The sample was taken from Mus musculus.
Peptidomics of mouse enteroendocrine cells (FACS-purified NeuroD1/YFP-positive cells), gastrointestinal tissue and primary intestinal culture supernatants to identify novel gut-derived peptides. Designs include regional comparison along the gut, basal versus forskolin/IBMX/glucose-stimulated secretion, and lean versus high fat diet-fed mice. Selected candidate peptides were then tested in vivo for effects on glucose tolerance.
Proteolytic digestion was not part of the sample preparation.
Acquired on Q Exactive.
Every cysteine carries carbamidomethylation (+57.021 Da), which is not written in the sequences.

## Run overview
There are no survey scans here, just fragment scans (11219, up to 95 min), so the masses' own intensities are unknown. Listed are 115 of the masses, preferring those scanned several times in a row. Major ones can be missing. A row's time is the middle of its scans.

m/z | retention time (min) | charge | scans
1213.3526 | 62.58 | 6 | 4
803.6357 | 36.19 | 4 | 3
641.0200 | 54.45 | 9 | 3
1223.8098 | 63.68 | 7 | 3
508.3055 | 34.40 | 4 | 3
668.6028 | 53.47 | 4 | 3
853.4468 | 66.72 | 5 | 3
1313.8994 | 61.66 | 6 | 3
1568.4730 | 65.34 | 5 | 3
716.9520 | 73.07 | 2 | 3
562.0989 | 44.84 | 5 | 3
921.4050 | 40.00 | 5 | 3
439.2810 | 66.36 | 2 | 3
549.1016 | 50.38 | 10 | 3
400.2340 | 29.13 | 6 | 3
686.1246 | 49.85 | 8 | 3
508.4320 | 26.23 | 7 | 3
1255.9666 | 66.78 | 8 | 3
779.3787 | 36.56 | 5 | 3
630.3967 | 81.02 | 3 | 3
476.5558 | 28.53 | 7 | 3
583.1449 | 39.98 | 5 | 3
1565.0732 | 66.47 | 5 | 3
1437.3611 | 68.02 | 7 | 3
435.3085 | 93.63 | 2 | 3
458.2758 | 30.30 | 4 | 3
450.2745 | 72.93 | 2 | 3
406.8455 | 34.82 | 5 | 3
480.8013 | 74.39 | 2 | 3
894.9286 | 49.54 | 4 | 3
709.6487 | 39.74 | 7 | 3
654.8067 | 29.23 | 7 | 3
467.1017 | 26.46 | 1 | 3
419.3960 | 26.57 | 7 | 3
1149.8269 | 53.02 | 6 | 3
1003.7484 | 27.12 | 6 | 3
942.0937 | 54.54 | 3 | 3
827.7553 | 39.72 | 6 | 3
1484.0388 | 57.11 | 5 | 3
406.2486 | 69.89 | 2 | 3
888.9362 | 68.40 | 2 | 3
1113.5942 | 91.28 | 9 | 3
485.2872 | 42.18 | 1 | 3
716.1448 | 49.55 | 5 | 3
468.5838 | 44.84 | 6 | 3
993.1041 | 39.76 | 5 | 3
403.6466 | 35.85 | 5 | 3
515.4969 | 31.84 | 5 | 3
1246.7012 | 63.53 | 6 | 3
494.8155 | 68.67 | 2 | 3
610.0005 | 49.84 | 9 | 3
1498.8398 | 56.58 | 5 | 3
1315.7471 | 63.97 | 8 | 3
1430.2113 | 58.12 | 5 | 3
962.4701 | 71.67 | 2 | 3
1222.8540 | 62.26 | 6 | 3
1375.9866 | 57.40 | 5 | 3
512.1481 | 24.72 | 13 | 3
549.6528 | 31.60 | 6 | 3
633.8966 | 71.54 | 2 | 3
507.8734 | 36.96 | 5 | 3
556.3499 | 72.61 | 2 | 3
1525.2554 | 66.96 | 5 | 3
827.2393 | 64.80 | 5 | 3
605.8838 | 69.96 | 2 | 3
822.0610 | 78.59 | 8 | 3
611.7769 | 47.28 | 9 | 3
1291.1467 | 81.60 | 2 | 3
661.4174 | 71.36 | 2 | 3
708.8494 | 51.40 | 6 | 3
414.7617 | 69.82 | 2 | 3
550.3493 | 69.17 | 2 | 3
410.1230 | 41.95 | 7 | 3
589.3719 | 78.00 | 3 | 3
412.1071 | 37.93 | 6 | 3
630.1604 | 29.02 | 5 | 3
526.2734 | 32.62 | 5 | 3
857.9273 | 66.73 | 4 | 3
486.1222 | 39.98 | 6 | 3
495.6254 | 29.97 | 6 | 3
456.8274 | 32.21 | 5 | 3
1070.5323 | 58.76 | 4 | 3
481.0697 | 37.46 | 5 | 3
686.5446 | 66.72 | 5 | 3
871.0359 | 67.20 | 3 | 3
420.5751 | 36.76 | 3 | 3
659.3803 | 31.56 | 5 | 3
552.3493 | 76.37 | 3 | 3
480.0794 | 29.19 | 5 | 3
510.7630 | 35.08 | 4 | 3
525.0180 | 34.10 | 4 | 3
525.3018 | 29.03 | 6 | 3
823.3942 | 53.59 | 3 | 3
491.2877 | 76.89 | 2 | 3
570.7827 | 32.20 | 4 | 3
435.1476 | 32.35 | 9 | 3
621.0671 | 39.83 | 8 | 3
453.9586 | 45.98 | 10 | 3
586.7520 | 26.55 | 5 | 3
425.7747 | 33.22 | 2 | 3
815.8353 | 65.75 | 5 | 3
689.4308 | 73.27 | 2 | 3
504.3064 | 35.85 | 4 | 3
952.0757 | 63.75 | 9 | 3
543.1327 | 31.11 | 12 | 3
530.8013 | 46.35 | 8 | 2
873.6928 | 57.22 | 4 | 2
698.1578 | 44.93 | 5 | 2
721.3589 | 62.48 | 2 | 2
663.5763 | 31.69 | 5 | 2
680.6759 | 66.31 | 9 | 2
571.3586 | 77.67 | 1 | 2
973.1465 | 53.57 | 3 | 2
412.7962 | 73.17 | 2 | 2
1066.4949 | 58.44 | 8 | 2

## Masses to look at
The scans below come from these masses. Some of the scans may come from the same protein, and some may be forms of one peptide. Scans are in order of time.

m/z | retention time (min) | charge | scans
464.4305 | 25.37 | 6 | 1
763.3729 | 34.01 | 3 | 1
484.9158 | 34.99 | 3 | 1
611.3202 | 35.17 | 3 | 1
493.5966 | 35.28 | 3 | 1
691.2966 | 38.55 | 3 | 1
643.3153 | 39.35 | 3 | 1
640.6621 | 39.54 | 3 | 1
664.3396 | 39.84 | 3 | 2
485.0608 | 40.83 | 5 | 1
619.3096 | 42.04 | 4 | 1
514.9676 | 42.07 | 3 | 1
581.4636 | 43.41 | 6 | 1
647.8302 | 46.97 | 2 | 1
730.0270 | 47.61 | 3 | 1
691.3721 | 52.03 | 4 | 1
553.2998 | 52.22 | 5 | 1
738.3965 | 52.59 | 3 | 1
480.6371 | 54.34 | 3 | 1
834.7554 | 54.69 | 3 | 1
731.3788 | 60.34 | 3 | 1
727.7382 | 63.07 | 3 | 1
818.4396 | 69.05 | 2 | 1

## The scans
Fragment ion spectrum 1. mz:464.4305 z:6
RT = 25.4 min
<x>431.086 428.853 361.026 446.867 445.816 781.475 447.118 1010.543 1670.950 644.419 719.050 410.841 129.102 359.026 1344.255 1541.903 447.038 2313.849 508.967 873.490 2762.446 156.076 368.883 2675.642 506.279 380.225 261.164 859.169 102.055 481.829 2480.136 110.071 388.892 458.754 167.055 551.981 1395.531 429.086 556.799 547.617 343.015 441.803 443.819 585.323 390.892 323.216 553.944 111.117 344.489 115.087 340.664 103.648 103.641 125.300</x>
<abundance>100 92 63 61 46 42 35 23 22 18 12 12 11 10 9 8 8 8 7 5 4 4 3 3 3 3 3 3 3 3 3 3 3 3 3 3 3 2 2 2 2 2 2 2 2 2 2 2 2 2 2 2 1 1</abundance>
Proposed sequence: KTTTRKIVDGRVVSETNDTRVLRH (toss-up)
Source protein: Keratin, type I cytoskeletal 18 (Krt18, P05784) (or a close relative), if the peptide is right
Matched peaks: 102.055 [imm. E], 110.071 [imm. H], 156.076 [y(1)], 261.164 [y(6)(3+)], 781.475 [y(6)], 1010.543 [y(8)], 1541.903 [b(14)], 1670.950 [b(15)]

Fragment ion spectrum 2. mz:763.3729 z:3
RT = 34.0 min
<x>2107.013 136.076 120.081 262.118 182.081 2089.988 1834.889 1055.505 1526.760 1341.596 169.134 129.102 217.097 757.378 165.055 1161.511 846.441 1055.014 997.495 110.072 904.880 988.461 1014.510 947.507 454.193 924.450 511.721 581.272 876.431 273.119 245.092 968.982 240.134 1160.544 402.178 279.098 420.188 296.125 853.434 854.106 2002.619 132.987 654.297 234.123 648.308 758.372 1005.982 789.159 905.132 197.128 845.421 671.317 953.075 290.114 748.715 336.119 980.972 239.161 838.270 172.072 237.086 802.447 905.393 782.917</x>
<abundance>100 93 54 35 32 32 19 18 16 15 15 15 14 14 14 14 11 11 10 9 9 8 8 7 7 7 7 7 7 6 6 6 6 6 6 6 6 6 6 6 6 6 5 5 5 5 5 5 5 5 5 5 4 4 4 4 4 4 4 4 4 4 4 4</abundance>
Proposed sequence: FNSAVQKATPGAQRYSQTGNY (very likely)
Source protein: Dolichyl-diphosphooligosaccharide--protein glycosyltransferase 48 kDa subunit (Ddost, O54734)
Matched peaks: 120.081 [imm. F], 136.076 [imm. Y], 172.072 [GN internal], 182.081 [y(1)], 234.123 [a(2)], 245.092 [b(2)-17], 262.118 [b(2)], 273.119 [NSA internal], 279.098 [y(2)-17], 296.125 [y(2)], 336.119 [y(3)-17], 402.178 [b(4)-18], 420.188 [b(4)], 454.193 [y(4)], 671.317 [y(12)(2+)], 757.378 [p-18(3+)], 758.372 [b(7)-17], 845.421 [b(16)-17(2+)], 846.441 [b(8)], 876.431 [y(16)-18(2+)], 947.507 [b(9)], 988.461 [y(8)], 1341.596 [y(12)], 1834.889 [b(17)], 2089.988 [b(20)-17], 2107.013 [b(20)]

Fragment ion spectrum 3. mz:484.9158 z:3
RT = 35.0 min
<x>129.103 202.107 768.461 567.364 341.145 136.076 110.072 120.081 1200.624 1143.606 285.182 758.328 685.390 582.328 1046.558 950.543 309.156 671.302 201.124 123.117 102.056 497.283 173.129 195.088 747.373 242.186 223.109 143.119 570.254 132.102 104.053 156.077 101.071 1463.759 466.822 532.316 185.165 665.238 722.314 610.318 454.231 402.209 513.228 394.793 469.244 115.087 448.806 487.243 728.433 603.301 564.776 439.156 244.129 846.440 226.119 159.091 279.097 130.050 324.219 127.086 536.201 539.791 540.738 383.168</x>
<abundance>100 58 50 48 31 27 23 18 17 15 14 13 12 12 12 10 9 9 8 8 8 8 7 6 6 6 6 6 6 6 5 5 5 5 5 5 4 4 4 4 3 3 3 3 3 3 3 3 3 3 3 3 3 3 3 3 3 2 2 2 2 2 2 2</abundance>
Proposed sequence: IKPGADLSTGHDEL (very likely)
Source protein: Stromal cell-derived factor 2-like protein 1 (Sdf2l1, Q9ESP1)
Matched peaks: 102.056 [imm. E], 110.072 [imm. H], 132.102 [y(1)], 242.186 [b(2)], 513.228 [y(4)], 570.254 [y(5)], 582.328 [b(6)], 671.302 [y(6)], 758.328 [y(7)]

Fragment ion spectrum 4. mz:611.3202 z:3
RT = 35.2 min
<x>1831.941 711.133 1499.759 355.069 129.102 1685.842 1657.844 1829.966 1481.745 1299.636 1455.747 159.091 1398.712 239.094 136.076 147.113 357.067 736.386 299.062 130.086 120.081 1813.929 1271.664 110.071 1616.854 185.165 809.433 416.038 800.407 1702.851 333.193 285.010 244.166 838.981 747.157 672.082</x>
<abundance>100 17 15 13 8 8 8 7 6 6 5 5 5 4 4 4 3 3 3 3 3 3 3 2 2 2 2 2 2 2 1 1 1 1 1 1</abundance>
Proposed sequence: FQRELRPNEEVTWK (very likely)
Source protein: NADH dehydrogenase [ubiquinone] 1 beta subcomplex subunit 1 (Ndufb1, P0DN34)
Matched peaks: 120.081 [imm. F], 129.102 [y(1)-18], 130.086 [y(1)-17], 147.113 [y(1)], 159.091 [imm. W], 333.193 [y(2)], 1271.664 [y(10)], 1299.636 [b(10)], 1398.712 [b(11)], 1481.745 [b(12)-18], 1499.759 [b(12)], 1657.844 [a(13)], 1685.842 [b(13)], 1831.941 [p]

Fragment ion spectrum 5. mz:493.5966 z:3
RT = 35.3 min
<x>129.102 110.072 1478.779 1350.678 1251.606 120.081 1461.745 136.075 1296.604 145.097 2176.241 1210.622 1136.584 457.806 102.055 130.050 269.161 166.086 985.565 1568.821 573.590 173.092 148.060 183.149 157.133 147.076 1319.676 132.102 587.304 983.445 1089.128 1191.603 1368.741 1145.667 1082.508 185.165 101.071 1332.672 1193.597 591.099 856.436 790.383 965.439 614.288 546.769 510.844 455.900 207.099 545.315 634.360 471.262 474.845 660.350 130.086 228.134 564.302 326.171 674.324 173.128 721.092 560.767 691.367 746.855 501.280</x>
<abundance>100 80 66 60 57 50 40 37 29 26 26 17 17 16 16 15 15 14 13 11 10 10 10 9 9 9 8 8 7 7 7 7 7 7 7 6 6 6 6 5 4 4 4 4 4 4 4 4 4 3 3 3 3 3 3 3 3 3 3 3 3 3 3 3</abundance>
Proposed sequence: KVDYNRLGYTHL (very likely)
Source protein: Dolichyl-diphosphooligosaccharide--protein glycosyltransferase 48 kDa subunit (Ddost, O54734)
Matched peaks: 110.072 [imm. H], 132.102 [y(1)], 136.075 [imm. Y], 269.161 [y(2)], 326.171 [b(3)-17], 1136.584 [y(9)], 1193.597 [b(10)-17], 1210.622 [b(10)], 1251.606 [y(10)], 1332.672 [y(11)-18], 1350.678 [y(11)], 1478.779 [p]

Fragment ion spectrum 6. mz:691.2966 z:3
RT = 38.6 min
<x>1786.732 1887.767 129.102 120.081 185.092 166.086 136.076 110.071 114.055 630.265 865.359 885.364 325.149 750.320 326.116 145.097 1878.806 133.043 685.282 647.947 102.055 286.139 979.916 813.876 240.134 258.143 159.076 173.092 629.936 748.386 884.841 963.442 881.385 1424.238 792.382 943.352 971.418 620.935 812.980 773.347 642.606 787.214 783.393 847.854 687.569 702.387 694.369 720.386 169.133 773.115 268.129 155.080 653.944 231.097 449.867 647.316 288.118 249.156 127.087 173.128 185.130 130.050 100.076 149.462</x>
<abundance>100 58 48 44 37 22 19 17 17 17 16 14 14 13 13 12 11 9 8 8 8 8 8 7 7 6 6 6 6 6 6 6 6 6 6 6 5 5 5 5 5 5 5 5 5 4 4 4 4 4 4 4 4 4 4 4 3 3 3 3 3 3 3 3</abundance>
Proposed sequence: [+42.0106]-AATGTEAKDLENHHNDCF (very likely)
Source protein: Uridine phosphorylase 1 (Upp1, P52624)
Matched peaks: 102.055 [imm. E], 110.071 [imm. H], 114.055 [b(1)], 120.081 [imm. F], 133.043 [imm. C(cam)], 145.097 [AT-28 internal], 155.080 [AT-18 internal], 159.076 [TG internal], 166.086 [y(1)], 173.092 [AT internal], 185.092 [b(2)], 231.097 [TE internal], 258.143 [a(3)], 268.129 [b(3)-18], 286.139 [b(3)], 288.118 [GTE internal], 325.149 [b(4)-18], 326.116 [y(2)], 629.936 [y(16)(3+)], 685.282 [p-18(3+)], 750.320 [y(12)(2+)], 865.359 [y(14)(2+)], 885.364 [y(15)-17(2+)], 943.352 [y(7)], 971.418 [y(17)-17(2+)], 979.916 [y(17)(2+)], 1786.732 [y(15)], 1887.767 [y(16)]

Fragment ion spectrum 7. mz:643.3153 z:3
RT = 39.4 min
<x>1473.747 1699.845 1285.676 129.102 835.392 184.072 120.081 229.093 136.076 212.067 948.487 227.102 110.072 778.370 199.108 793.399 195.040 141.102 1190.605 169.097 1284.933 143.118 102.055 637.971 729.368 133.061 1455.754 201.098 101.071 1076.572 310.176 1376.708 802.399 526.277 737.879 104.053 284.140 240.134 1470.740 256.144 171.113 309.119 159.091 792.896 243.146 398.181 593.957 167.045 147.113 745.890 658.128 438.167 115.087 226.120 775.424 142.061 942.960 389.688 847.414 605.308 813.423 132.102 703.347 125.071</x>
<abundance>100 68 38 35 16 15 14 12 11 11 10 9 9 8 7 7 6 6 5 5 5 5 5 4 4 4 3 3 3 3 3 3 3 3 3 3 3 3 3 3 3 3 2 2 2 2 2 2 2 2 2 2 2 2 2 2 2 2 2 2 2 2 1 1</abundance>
Proposed sequence: NNPEPWNKLGPNEQYK (near certain)
Source protein: Cytochrome c oxidase subunit NDUFA4 (Ndufa4, Q62425)
Matched peaks: 101.071 [imm. Q], 102.055 [imm. E], 129.102 [y(1)-18], 136.076 [imm. Y], 143.118 [LG-28 internal], 147.113 [y(1)], 159.091 [imm. W], 171.113 [LG internal], 199.108 [PE-28 internal], 201.098 [a(2)], 212.067 [b(2)-17], 227.102 [PE internal], 229.093 [b(2)], 243.146 [NK internal], 284.140 [y(4)(2+)], 309.119 [b(3)-17], 310.176 [y(2)], 389.688 [y(6)(2+)], 398.181 [PWN internal], 438.167 [b(4)-17], 526.277 [PWNK internal], 778.370 [y(6)], 792.896 [y(13)-18(2+)], 835.392 [y(7)], 948.487 [y(8)], 1076.572 [y(9)], 1190.605 [y(10)], 1376.708 [y(11)], 1455.754 [y(12)-18], 1473.747 [y(12)], 1699.845 [y(14)]

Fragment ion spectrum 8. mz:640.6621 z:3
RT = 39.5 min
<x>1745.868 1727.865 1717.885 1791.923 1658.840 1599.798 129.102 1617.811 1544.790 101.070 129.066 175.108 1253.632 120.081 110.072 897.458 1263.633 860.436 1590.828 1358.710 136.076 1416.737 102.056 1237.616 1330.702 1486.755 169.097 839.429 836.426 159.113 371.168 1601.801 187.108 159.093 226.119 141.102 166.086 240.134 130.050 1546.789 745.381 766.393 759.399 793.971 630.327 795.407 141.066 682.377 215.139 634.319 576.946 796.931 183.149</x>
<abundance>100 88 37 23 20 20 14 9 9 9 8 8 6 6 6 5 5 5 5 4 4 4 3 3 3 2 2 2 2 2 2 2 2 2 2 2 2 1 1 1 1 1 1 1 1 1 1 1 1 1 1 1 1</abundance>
Proposed sequence: GAGGSGSRISVSRSVWGGSVG (very likely)
Source protein: Keratin, type I cytoskeletal 18 (Krt18, P05784) (or a close relative)
Matched peaks: 101.070 [a(2)], 129.066 [b(2)], 159.093 [imm. W], 159.113 [SV-28 internal], 169.097 [SV-18 internal], 175.108 [y(2)], 187.108 [SV internal], 630.327 [b(14)(2+)], 839.429 [y(17)(2+)], 1358.710 [b(15)], 1544.790 [b(16)], 1590.828 [y(16)], 1601.801 [b(17)], 1658.840 [b(18)], 1717.885 [y(18)-17], 1727.865 [b(19)-18], 1745.868 [b(19)], 1791.923 [y(19)]

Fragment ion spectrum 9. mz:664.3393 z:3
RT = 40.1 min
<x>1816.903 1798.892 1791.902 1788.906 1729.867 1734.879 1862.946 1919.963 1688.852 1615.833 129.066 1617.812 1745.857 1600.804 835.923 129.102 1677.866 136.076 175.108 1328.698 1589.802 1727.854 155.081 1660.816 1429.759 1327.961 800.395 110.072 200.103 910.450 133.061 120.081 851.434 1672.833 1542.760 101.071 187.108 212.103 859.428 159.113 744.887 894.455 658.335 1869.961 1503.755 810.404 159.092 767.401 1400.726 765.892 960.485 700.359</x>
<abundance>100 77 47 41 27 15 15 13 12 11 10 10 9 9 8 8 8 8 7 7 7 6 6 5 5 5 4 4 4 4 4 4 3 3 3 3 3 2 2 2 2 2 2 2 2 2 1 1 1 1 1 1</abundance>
Against scan 8, the neutral mass is about 71.03 Da heavier. Shared peaks include scan 8's y(2) and y(19). Moved by the same mass: that scan's b(2) to 200.103 (b(3) here), b(15) to 1429.759 (b(16) here), b(16) to 1615.833 (b(17) here), b(17) to 1672.833 (b(18) here), b(18) to 1729.867 (b(19) here).
Proposed sequence: AGAGGSGSRISVSRSVWGGSVG (near certain)
Source protein: Keratin, type I cytoskeletal 18 (Krt18, P05784) (or a close relative)
Matched peaks: 101.071 [a(2)], 129.066 [b(2)], 159.092 [imm. W], 159.113 [SV-28 internal], 175.108 [y(2)], 187.108 [SV internal], 200.103 [b(3)], 658.335 [p-18(3+)], 767.401 [y(15)(2+)], 859.428 [y(18)-17(2+)], 960.485 [y(21)(2+)], 1429.759 [b(16)], 1615.833 [b(17)], 1660.816 [y(17)-17], 1672.833 [b(18)], 1677.866 [y(17)], 1729.867 [b(19)], 1734.879 [y(18)], 1788.906 [a(20)], 1791.902 [y(19)], 1798.892 [b(20)-18], 1816.903 [b(20)], 1862.946 [y(20)], 1919.963 [y(21)]

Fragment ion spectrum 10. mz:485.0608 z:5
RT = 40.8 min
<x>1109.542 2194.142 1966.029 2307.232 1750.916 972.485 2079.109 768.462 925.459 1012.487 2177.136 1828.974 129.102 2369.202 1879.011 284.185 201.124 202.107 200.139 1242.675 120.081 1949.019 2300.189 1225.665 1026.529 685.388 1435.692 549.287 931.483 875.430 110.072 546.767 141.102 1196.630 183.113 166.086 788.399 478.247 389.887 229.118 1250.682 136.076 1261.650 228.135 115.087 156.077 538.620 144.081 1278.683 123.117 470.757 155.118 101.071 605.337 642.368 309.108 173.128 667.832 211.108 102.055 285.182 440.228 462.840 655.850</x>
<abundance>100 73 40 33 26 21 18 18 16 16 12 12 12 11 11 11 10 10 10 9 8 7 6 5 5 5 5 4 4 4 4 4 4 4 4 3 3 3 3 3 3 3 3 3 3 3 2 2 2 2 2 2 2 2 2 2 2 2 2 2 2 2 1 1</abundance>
Proposed sequence: NLDLSKFRLPQPSSGRESPRH (near certain)
Source protein: NADH dehydrogenase [ubiquinone] flavoprotein 3, mitochondrial (Ndufv3, Q8BK30)
Matched peaks: 101.071 [imm. Q], 102.055 [imm. E], 110.072 [imm. H], 120.081 [imm. F], 156.077 [y(1)], 173.128 [LS-28 internal], 183.113 [LS-18 internal], 200.139 [a(2)], 201.124 [LS internal], 211.108 [b(2)-17], 228.135 [b(2)], 229.118 [LD internal], 478.247 [y(4)-18], 546.767 [y(10)-17(2+)], 667.832 [y(12)(2+)], 925.459 [y(8)], 931.483 [y(16)-17(2+)], 1012.487 [y(9)], 1109.542 [y(10)], 1750.916 [y(15)], 1879.011 [y(16)], 1949.019 [y(17)-17], 1966.029 [y(17)], 2079.109 [y(18)], 2177.136 [y(19)-17], 2194.142 [y(19)], 2307.232 [y(20)]

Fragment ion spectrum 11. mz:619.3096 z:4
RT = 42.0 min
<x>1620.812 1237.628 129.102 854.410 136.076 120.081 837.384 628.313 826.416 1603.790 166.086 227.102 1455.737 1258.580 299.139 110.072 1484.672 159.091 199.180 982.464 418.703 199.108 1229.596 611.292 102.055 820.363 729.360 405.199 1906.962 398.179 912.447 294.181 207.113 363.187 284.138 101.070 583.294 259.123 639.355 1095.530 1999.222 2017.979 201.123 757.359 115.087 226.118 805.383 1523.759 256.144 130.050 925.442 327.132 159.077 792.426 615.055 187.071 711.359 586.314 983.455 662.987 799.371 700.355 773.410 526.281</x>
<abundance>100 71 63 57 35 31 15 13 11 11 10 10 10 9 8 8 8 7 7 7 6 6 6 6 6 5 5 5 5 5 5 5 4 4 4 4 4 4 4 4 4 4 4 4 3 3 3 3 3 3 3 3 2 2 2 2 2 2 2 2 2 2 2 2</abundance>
Proposed sequence: DRKNNPEPWNKLGPNEQYKF (near certain)
Source protein: Cytochrome c oxidase subunit NDUFA4 (Ndufa4, Q62425)
Matched peaks: 101.070 [imm. Q], 102.055 [imm. E], 120.081 [imm. F], 136.076 [imm. Y], 159.091 [imm. W], 166.086 [y(1)], 199.108 [PE-28 internal], 227.102 [PE internal], 256.144 [PW-28 internal], 284.138 [PW internal], 294.181 [y(2)], 363.187 [b(6)(2+)], 398.179 [PWN internal], 418.703 [b(7)-18(2+)], 611.292 [b(5)-17], 615.055 [p-17(4+)], 628.313 [b(5)], 639.355 [PWNKL internal], 826.416 [a(7)], 837.384 [b(7)-17], 854.410 [b(7)], 925.442 [y(7)], 982.464 [y(8)], 1523.759 [y(12)], 1603.790 [y(13)-17], 1620.812 [y(13)], 2017.979 [b(17)]

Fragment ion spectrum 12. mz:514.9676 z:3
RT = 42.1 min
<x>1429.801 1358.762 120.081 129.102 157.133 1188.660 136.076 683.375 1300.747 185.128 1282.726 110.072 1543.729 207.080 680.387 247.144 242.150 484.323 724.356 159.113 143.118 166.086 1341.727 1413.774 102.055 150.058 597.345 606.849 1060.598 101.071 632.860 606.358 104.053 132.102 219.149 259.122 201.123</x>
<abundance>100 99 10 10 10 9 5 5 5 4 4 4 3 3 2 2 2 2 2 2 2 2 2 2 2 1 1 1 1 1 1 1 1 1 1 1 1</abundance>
Proposed sequence: IAGLQARNNARVIF (near certain)
Source protein: Dolichyl-diphosphooligosaccharide--protein glycosyltransferase 48 kDa subunit (Ddost, O54734)
Matched peaks: 101.071 [imm. Q], 120.081 [imm. F], 157.133 [a(2)], 166.086 [y(1)], 185.128 [b(2)], 242.150 [b(3)], 632.860 [b(12)(2+)], 1060.598 [y(9)], 1188.660 [y(10)], 1341.727 [y(12)-17], 1358.762 [y(12)], 1429.801 [y(13)]

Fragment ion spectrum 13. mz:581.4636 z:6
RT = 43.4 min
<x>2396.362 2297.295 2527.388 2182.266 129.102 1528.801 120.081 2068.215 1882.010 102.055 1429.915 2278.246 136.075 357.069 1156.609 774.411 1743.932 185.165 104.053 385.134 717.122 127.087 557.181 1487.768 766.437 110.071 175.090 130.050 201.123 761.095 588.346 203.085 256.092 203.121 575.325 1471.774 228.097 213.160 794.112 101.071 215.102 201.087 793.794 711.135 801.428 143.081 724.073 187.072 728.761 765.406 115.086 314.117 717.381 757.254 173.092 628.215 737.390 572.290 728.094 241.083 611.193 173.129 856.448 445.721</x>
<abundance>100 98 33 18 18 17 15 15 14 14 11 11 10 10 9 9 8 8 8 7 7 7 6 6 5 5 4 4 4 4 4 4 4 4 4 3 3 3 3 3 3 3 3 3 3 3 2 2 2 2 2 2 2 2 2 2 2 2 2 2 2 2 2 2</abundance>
Proposed sequence: not identified

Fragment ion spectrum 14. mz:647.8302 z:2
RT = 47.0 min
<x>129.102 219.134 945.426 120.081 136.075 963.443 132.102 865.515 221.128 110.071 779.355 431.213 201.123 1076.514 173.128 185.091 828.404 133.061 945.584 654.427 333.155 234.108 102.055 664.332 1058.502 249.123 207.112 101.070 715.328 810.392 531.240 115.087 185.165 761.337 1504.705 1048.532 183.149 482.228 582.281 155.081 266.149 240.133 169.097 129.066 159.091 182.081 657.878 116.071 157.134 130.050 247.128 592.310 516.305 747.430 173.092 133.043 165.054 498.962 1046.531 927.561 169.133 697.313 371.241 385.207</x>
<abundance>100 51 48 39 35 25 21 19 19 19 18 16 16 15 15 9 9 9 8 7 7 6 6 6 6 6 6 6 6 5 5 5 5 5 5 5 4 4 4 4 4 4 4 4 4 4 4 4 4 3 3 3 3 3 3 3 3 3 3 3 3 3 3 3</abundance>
Proposed sequence: TFKTADDPSLSL (near certain)
Source protein: Dolichyl-diphosphooligosaccharide--protein glycosyltransferase 48 kDa subunit (Ddost, O54734)
Matched peaks: 120.081 [imm. F], 132.102 [y(1)], 155.081 [TA-18 internal], 173.092 [TA internal], 185.091 [PS internal], 201.123 [y(2)-18], 219.134 [y(2)], 221.128 [a(2)], 249.123 [b(2)], 385.207 [PSLS internal], 482.228 [b(9)(2+)], 516.305 [y(5)], 582.281 [b(11)(2+)], 664.332 [b(6)], 761.337 [b(7)-18], 779.355 [b(7)], 945.426 [b(9)-18], 963.443 [b(9)], 1046.531 [y(10)], 1048.532 [a(10)], 1058.502 [b(10)-18], 1076.514 [b(10)]

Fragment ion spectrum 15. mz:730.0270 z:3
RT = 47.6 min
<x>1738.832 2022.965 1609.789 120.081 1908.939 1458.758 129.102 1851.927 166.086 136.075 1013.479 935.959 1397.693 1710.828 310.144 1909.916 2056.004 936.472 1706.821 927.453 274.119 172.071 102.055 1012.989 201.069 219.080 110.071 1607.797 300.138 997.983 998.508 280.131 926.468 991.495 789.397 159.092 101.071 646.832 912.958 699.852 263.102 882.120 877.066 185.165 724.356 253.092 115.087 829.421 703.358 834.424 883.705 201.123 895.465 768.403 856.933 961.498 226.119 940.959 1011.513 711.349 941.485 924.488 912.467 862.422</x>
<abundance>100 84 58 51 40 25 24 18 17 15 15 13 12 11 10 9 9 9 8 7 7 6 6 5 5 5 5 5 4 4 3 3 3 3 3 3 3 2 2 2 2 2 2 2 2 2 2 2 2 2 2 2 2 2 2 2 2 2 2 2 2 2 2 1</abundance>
Proposed sequence: MSVPQYRPRPANPDEIGNF (near certain)
Source protein: Cadherin-1 (Cdh1, P09803)
Matched peaks: 101.071 [imm. Q], 102.055 [imm. E], 120.081 [imm. F], 136.075 [imm. Y], 166.086 [y(1)], 172.071 [GN internal], 201.069 [b(2)-18], 219.080 [b(2)], 226.119 [PQ internal], 263.102 [y(2)-17], 280.131 [y(2)], 300.138 [b(3)-18], 724.356 [p-17(3+)], 834.424 [a(7)], 862.422 [b(7)], 926.468 [b(16)(2+)], 927.453 [y(16)-17(2+)], 935.959 [y(16)(2+)], 1397.693 [b(12)], 1609.789 [b(14)], 1710.828 [a(15)], 1738.832 [b(15)], 1851.927 [b(16)], 1908.939 [b(17)], 2022.965 [b(18)]

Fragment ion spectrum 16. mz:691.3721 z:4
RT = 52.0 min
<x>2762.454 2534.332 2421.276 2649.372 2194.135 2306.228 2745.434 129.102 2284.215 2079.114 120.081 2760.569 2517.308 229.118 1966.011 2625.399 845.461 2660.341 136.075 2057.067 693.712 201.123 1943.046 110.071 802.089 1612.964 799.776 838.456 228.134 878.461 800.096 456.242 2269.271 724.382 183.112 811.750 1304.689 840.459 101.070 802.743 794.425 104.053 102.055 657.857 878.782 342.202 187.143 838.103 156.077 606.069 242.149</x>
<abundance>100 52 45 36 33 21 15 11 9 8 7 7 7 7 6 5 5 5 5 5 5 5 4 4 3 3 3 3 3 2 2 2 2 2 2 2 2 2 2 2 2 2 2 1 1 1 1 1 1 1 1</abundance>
Relative to scan 10, this peptide measures about 341.19 Da heavier. Recurring here: scan 10's y(1), y(17), y(18) and y(19).
Proposed sequence: LDLNLDLSKFRLPQPSSGRESPRH (very likely)
Source protein: NADH dehydrogenase [ubiquinone] flavoprotein 3, mitochondrial (Ndufv3, Q8BK30)
Matched peaks: 101.070 [imm. Q], 102.055 [imm. E], 110.071 [imm. H], 120.081 [imm. F], 156.077 [y(1)], 201.123 [a(2)], 228.134 [LN internal], 229.118 [b(2)], 342.202 [b(3)], 456.242 [b(4)], 606.069 [y(21)(4+)], 693.712 [y(18)(3+)], 724.382 [y(13)(2+)], 845.461 [y(22)(3+)], 1966.011 [y(17)], 2079.114 [y(18)], 2194.135 [y(19)], 2421.276 [y(21)], 2517.308 [y(22)-17], 2534.332 [y(22)], 2649.372 [y(23)], 2762.454 [p]

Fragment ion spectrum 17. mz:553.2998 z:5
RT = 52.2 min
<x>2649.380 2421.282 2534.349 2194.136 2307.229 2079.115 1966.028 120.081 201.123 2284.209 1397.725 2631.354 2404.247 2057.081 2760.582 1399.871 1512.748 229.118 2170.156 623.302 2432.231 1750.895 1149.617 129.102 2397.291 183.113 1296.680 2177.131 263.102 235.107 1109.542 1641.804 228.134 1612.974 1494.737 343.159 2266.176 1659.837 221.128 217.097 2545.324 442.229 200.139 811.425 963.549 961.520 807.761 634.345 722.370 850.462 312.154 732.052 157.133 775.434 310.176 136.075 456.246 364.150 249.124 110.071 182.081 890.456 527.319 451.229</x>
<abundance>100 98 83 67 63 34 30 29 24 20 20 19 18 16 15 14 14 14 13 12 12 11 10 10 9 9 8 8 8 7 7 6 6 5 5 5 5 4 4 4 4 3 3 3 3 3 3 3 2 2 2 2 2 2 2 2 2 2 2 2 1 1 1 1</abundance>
Same neutral mass as scan 16, in a different charge state and at about the same time. The peaks in common include scan 16's b(2), b(4), y(17), y(18), y(19), y(21), y(22) and y(23).
Proposed sequence: LDLNLDLSKFRLPQPSSGRESPRH (very likely)
Source protein: NADH dehydrogenase [ubiquinone] flavoprotein 3, mitochondrial (Ndufv3, Q8BK30)
Matched peaks: 110.071 [imm. H], 120.081 [imm. F], 200.139 [LN-28 internal], 201.123 [a(2)], 228.134 [LN internal], 229.118 [b(2)], 343.159 [DLN internal], 456.246 [b(4)], 732.052 [y(19)(3+)], 807.761 [y(21)(3+)], 1109.542 [y(10)], 1750.895 [y(15)], 1966.028 [y(17)], 2079.115 [y(18)], 2177.131 [y(19)-17], 2194.136 [y(19)], 2307.229 [y(20)], 2404.247 [y(21)-17], 2421.282 [y(21)], 2534.349 [y(22)], 2631.354 [y(23)-18], 2649.380 [y(23)]

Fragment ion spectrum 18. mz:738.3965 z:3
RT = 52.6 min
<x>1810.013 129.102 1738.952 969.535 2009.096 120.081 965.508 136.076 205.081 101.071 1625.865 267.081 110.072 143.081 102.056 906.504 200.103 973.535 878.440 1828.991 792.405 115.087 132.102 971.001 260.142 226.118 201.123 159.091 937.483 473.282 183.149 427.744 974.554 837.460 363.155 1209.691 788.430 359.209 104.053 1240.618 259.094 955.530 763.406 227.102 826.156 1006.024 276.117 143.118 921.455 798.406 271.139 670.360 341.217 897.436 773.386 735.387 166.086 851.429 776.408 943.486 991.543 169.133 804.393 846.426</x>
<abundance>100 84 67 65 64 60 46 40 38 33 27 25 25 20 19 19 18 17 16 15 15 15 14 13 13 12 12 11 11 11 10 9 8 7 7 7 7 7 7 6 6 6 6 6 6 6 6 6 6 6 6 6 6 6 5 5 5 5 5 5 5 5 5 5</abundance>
Proposed sequence: MKVFVTGPLPAEGRAALAQAAD (very likely)
Source protein: Glyoxylate reductase/hydroxypyruvate reductase (Grhpr, Q91Z53)
Matched peaks: 101.071 [imm. Q], 102.056 [imm. E], 104.053 [imm. M], 115.087 [AA-28 internal], 120.081 [imm. F], 143.081 [AA internal], 200.103 [AQ internal], 201.123 [VT internal], 205.081 [y(2)], 260.142 [b(2)], 271.139 [AQA internal], 276.117 [y(3)], 359.209 [b(3)], 763.406 [b(7)], 943.486 [y(10)], 955.530 [b(9)-18], 969.535 [b(19)(2+)], 973.535 [b(9)], 1240.618 [y(13)], 1625.865 [b(16)], 1738.952 [b(17)], 1810.013 [b(18)], 2009.096 [b(20)]

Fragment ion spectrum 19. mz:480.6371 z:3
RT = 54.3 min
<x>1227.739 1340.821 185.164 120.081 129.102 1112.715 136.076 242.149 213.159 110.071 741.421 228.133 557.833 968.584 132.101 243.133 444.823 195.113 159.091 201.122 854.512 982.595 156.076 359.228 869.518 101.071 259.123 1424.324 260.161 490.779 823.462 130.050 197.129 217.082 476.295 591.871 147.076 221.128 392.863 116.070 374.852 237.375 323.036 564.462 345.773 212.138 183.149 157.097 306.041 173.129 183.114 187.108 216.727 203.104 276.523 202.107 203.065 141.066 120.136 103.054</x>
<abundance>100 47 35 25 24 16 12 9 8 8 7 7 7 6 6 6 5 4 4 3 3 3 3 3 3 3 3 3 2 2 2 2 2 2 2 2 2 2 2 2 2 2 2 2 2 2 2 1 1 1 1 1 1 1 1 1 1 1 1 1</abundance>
Proposed sequence: VLDSVARIVKVQL (near certain)
Source protein: CDGSH iron-sulfur domain-containing protein 2 (Cisd2, Q9CQB5)
Matched peaks: 101.071 [imm. Q], 132.101 [y(1)], 185.164 [a(2)], 187.108 [SV internal], 203.065 [DS internal], 213.159 [b(2)], 228.133 [VQ internal], 242.149 [y(2)-18], 243.133 [y(2)-17], 260.161 [y(2)], 359.228 [y(3)], 741.421 [b(7)], 854.512 [b(8)], 1112.715 [y(10)], 1227.739 [y(11)], 1340.821 [y(12)]

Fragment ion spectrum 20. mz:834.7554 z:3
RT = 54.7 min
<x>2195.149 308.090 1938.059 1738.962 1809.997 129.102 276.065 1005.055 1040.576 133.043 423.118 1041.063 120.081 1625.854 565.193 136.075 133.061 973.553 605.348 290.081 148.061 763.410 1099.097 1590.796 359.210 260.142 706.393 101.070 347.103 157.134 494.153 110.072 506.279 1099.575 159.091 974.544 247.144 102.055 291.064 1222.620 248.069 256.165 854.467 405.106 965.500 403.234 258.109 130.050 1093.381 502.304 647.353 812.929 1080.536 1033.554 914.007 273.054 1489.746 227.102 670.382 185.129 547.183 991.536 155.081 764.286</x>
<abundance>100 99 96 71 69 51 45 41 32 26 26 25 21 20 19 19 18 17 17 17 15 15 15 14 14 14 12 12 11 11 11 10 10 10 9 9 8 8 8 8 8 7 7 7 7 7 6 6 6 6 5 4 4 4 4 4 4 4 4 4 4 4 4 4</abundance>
Compared with scan 18, the neutral mass is about 289.08 Da heavier. Recurring here: scan 18's b(2), b(3), b(7), b(9), b(17) and b(18). Moved by the same mass: that scan's y(2) to 494.153 (y(4) here), y(3) to 565.193 (y(5) here).
Proposed sequence: MKVFVTGPLPAEGRAALAQAADCE (near certain)
Source protein: Glyoxylate reductase/hydroxypyruvate reductase (Grhpr, Q91Z53)
Matched peaks: 101.070 [imm. Q], 102.055 [imm. E], 120.081 [imm. F], 130.050 [y(1)-18], 133.043 [imm. C(cam)], 148.061 [y(1)], 155.081 [GP internal], 157.134 [AL-28 internal], 185.129 [AL internal], 247.144 [VF internal], 248.069 [DC-28 internal], 256.165 [AAL internal], 258.109 [AEG internal], 260.142 [b(2)], 276.065 [DC internal], 290.081 [y(2)-18], 308.090 [y(2)], 347.103 [ADC internal], 359.210 [b(3)], 405.106 [y(3)-18], 423.118 [y(3)], 494.153 [y(4)], 506.279 [b(4)], 547.183 [y(5)-18], 565.193 [y(5)], 605.348 [b(5)], 706.393 [b(6)], 763.410 [b(7)], 764.286 [y(7)], 973.553 [b(9)], 1005.055 [b(20)(2+)], 1040.576 [b(21)(2+)], 1738.962 [b(17)], 1809.997 [b(18)], 1938.059 [b(19)], 2195.149 [b(22)]

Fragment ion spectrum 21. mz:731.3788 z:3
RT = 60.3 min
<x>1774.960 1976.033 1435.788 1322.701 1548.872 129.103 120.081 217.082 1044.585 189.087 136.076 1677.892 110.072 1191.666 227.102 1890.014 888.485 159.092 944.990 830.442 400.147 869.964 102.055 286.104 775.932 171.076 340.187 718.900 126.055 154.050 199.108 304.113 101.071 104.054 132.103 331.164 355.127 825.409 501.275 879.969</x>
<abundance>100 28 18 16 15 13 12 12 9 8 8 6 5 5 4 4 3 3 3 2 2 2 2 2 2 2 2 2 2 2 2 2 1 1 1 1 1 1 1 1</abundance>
Proposed sequence: SESNPELLMFPSVYPGLRR (near certain)
Source protein: Cadherin-1 (Cdh1, P09803)
Matched peaks: 102.055 [imm. E], 104.054 [imm. M], 120.081 [imm. F], 136.076 [imm. Y], 189.087 [a(2)], 199.108 [PE-28 internal], 217.082 [b(2)], 227.102 [PE internal], 286.104 [b(3)-18], 304.113 [b(3)], 340.187 [PEL internal], 400.147 [b(4)-18], 830.442 [y(14)-18(2+)], 944.990 [y(16)(2+)], 1044.585 [y(9)], 1191.666 [y(10)], 1322.701 [y(11)], 1435.788 [y(12)], 1548.872 [y(13)], 1677.892 [y(14)], 1774.960 [y(15)], 1976.033 [y(17)]

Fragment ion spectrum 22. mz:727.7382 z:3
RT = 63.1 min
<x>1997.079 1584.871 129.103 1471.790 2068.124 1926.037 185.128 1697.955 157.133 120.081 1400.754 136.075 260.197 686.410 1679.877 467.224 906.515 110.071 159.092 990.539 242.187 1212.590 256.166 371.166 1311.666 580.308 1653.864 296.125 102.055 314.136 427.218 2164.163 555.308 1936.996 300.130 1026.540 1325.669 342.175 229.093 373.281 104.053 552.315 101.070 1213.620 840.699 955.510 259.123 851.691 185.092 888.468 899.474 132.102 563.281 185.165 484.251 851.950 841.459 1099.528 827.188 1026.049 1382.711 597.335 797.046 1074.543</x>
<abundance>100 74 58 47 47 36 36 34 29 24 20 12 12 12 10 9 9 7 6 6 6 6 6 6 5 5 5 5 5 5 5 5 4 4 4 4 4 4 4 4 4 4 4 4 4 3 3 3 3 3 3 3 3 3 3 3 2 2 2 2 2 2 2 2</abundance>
Proposed sequence: LAANNLLAGLRGEAMPSELKL (near certain)
Source protein: Glyoxylate reductase/hydroxypyruvate reductase (Grhpr, Q91Z53)
Matched peaks: 102.055 [imm. E], 104.053 [imm. M], 132.102 [y(1)], 157.133 [a(2)], 185.092 [PS internal], 185.128 [b(2)], 229.093 [NN internal], 242.187 [y(2)-18], 256.166 [b(3)], 260.197 [y(2)], 296.125 [PSE-18 internal], 300.130 [ANN internal], 314.136 [PSE internal], 342.175 [NNL internal], 371.166 [AANN internal], 373.281 [y(3)], 427.218 [PSEL internal], 467.224 [b(5)-17], 484.251 [b(5)], 580.308 [b(6)-17], 597.335 [b(6)], 686.410 [y(6)], 906.515 [y(17)(2+)], 990.539 [y(19)-17(2+)], 1026.049 [y(20)-17(2+)], 1074.543 [y(10)], 1213.620 [y(11)-17], 1400.754 [y(13)], 1471.790 [y(14)], 1584.871 [y(15)], 1679.877 [b(17)], 1697.955 [y(16)], 1926.037 [y(18)], 1997.079 [y(19)], 2068.124 [y(20)]

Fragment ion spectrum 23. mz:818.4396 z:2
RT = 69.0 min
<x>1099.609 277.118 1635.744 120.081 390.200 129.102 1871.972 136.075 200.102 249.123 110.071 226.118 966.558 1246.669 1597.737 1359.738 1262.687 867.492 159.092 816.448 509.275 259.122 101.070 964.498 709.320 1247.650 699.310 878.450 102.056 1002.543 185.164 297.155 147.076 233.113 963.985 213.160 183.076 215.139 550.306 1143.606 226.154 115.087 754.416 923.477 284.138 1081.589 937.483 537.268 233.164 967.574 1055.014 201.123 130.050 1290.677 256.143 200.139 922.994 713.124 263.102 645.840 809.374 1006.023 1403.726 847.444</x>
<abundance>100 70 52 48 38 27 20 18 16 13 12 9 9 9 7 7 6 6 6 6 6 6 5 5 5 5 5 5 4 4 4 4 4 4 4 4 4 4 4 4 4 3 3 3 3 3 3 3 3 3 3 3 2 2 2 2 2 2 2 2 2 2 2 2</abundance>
Proposed sequence: FELFPSVSRNLLVD (near certain)
Source protein: Aspartyl aminopeptidase (Dnpep, Q9Z2W0)
Matched peaks: 102.056 [imm. E], 120.081 [imm. F], 185.164 [LV-28 internal], 213.160 [LV internal], 233.113 [y(2)], 249.123 [a(2)], 277.118 [b(2)], 390.200 [b(3)], 509.275 [a(4)], 537.268 [b(4)], 550.306 [y(10)(2+)], 645.840 [b(11)(2+)], 816.448 [y(7)], 1002.543 [y(9)], 1081.589 [y(10)-18], 1099.609 [y(10)], 1246.669 [y(11)], 1262.687 [a(11)], 1290.677 [b(11)], 1359.738 [y(12)]

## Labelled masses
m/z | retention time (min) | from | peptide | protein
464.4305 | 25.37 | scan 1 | KTTTRKIVDGRVVSETNDTRVLRH (uncertain) | Krt18 (or a close relative), if the peptide is right
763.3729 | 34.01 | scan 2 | FNSAVQKATPGAQRYSQTGNY | Ddost
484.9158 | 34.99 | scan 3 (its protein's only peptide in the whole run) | IKPGADLSTGHDEL | Sdf2l1 (rests on one peptide)
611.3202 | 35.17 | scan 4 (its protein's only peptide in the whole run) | FQRELRPNEEVTWK | Ndufb1 (rests on one peptide)
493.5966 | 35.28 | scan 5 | KVDYNRLGYTHL | Ddost
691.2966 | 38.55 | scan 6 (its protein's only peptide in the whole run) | [+42.0106]-AATGTEAKDLENHHNDCF | Upp1 (rests on one peptide)
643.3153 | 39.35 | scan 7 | NNPEPWNKLGPNEQYK | Ndufa4
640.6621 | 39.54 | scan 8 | GAGGSGSRISVSRSVWGGSVG | Krt18 (or a close relative)
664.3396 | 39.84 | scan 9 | AGAGGSGSRISVSRSVWGGSVG | Krt18 (or a close relative)
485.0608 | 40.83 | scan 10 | NLDLSKFRLPQPSSGRESPRH | Ndufv3
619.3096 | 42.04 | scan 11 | DRKNNPEPWNKLGPNEQYKF | Ndufa4
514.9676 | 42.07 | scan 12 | IAGLQARNNARVIF | Ddost
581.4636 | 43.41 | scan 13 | unlabelled | -
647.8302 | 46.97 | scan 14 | TFKTADDPSLSL | Ddost
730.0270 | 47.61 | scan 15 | MSVPQYRPRPANPDEIGNF | Cdh1
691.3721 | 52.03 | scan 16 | LDLNLDLSKFRLPQPSSGRESPRH | Ndufv3
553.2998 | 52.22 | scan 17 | LDLNLDLSKFRLPQPSSGRESPRH | Ndufv3
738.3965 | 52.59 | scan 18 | MKVFVTGPLPAEGRAALAQAAD | Grhpr
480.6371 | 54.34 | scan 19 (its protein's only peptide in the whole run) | VLDSVARIVKVQL | Cisd2 (rests on one peptide)
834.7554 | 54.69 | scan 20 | MKVFVTGPLPAEGRAALAQAADCE | Grhpr
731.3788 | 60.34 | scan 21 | SESNPELLMFPSVYPGLRR | Cdh1
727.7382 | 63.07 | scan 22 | LAANNLLAGLRGEAMPSELKL | Grhpr
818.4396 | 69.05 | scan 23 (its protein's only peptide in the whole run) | FELFPSVSRNLLVD | Dnpep (rests on one peptide)

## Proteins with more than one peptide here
- Scans 2, 5, 12 and 14: 4 peptides of Dolichyl-diphosphooligosaccharide--protein glycosyltransferase 48 kDa subunit (Ddost, O54734). These scans cover residues 60-71, 229-242, 254-274 and 376-387 of its 441 residues.
- Scans 7 and 11: 2 peptides of Cytochrome c oxidase subunit NDUFA4 (Ndufa4, Q62425). These scans cover residues 46-65 of its 82 residues.
- Scans 8 and 9: 2 peptides of Keratin, type I cytoskeletal 18 (Krt18, P05784). These scans cover residues 38-59 of its 423 residues. Scan 1 may belong here too.
- Scans 10, 16 and 17: 2 peptides of NADH dehydrogenase [ubiquinone] flavoprotein 3, mitochondrial (Ndufv3, Q8BK30). These scans cover residues 81-104 of its 104 residues.
- Scans 15 and 21: 2 peptides of Cadherin-1 (Cdh1, P09803). These scans cover residues 135-153 and 794-812 of its 884 residues.
- Scans 18, 20 and 22: 3 peptides of Glyoxylate reductase/hydroxypyruvate reductase (Grhpr, Q91Z53). These scans cover residues 7-30 and 308-328 of its 328 residues.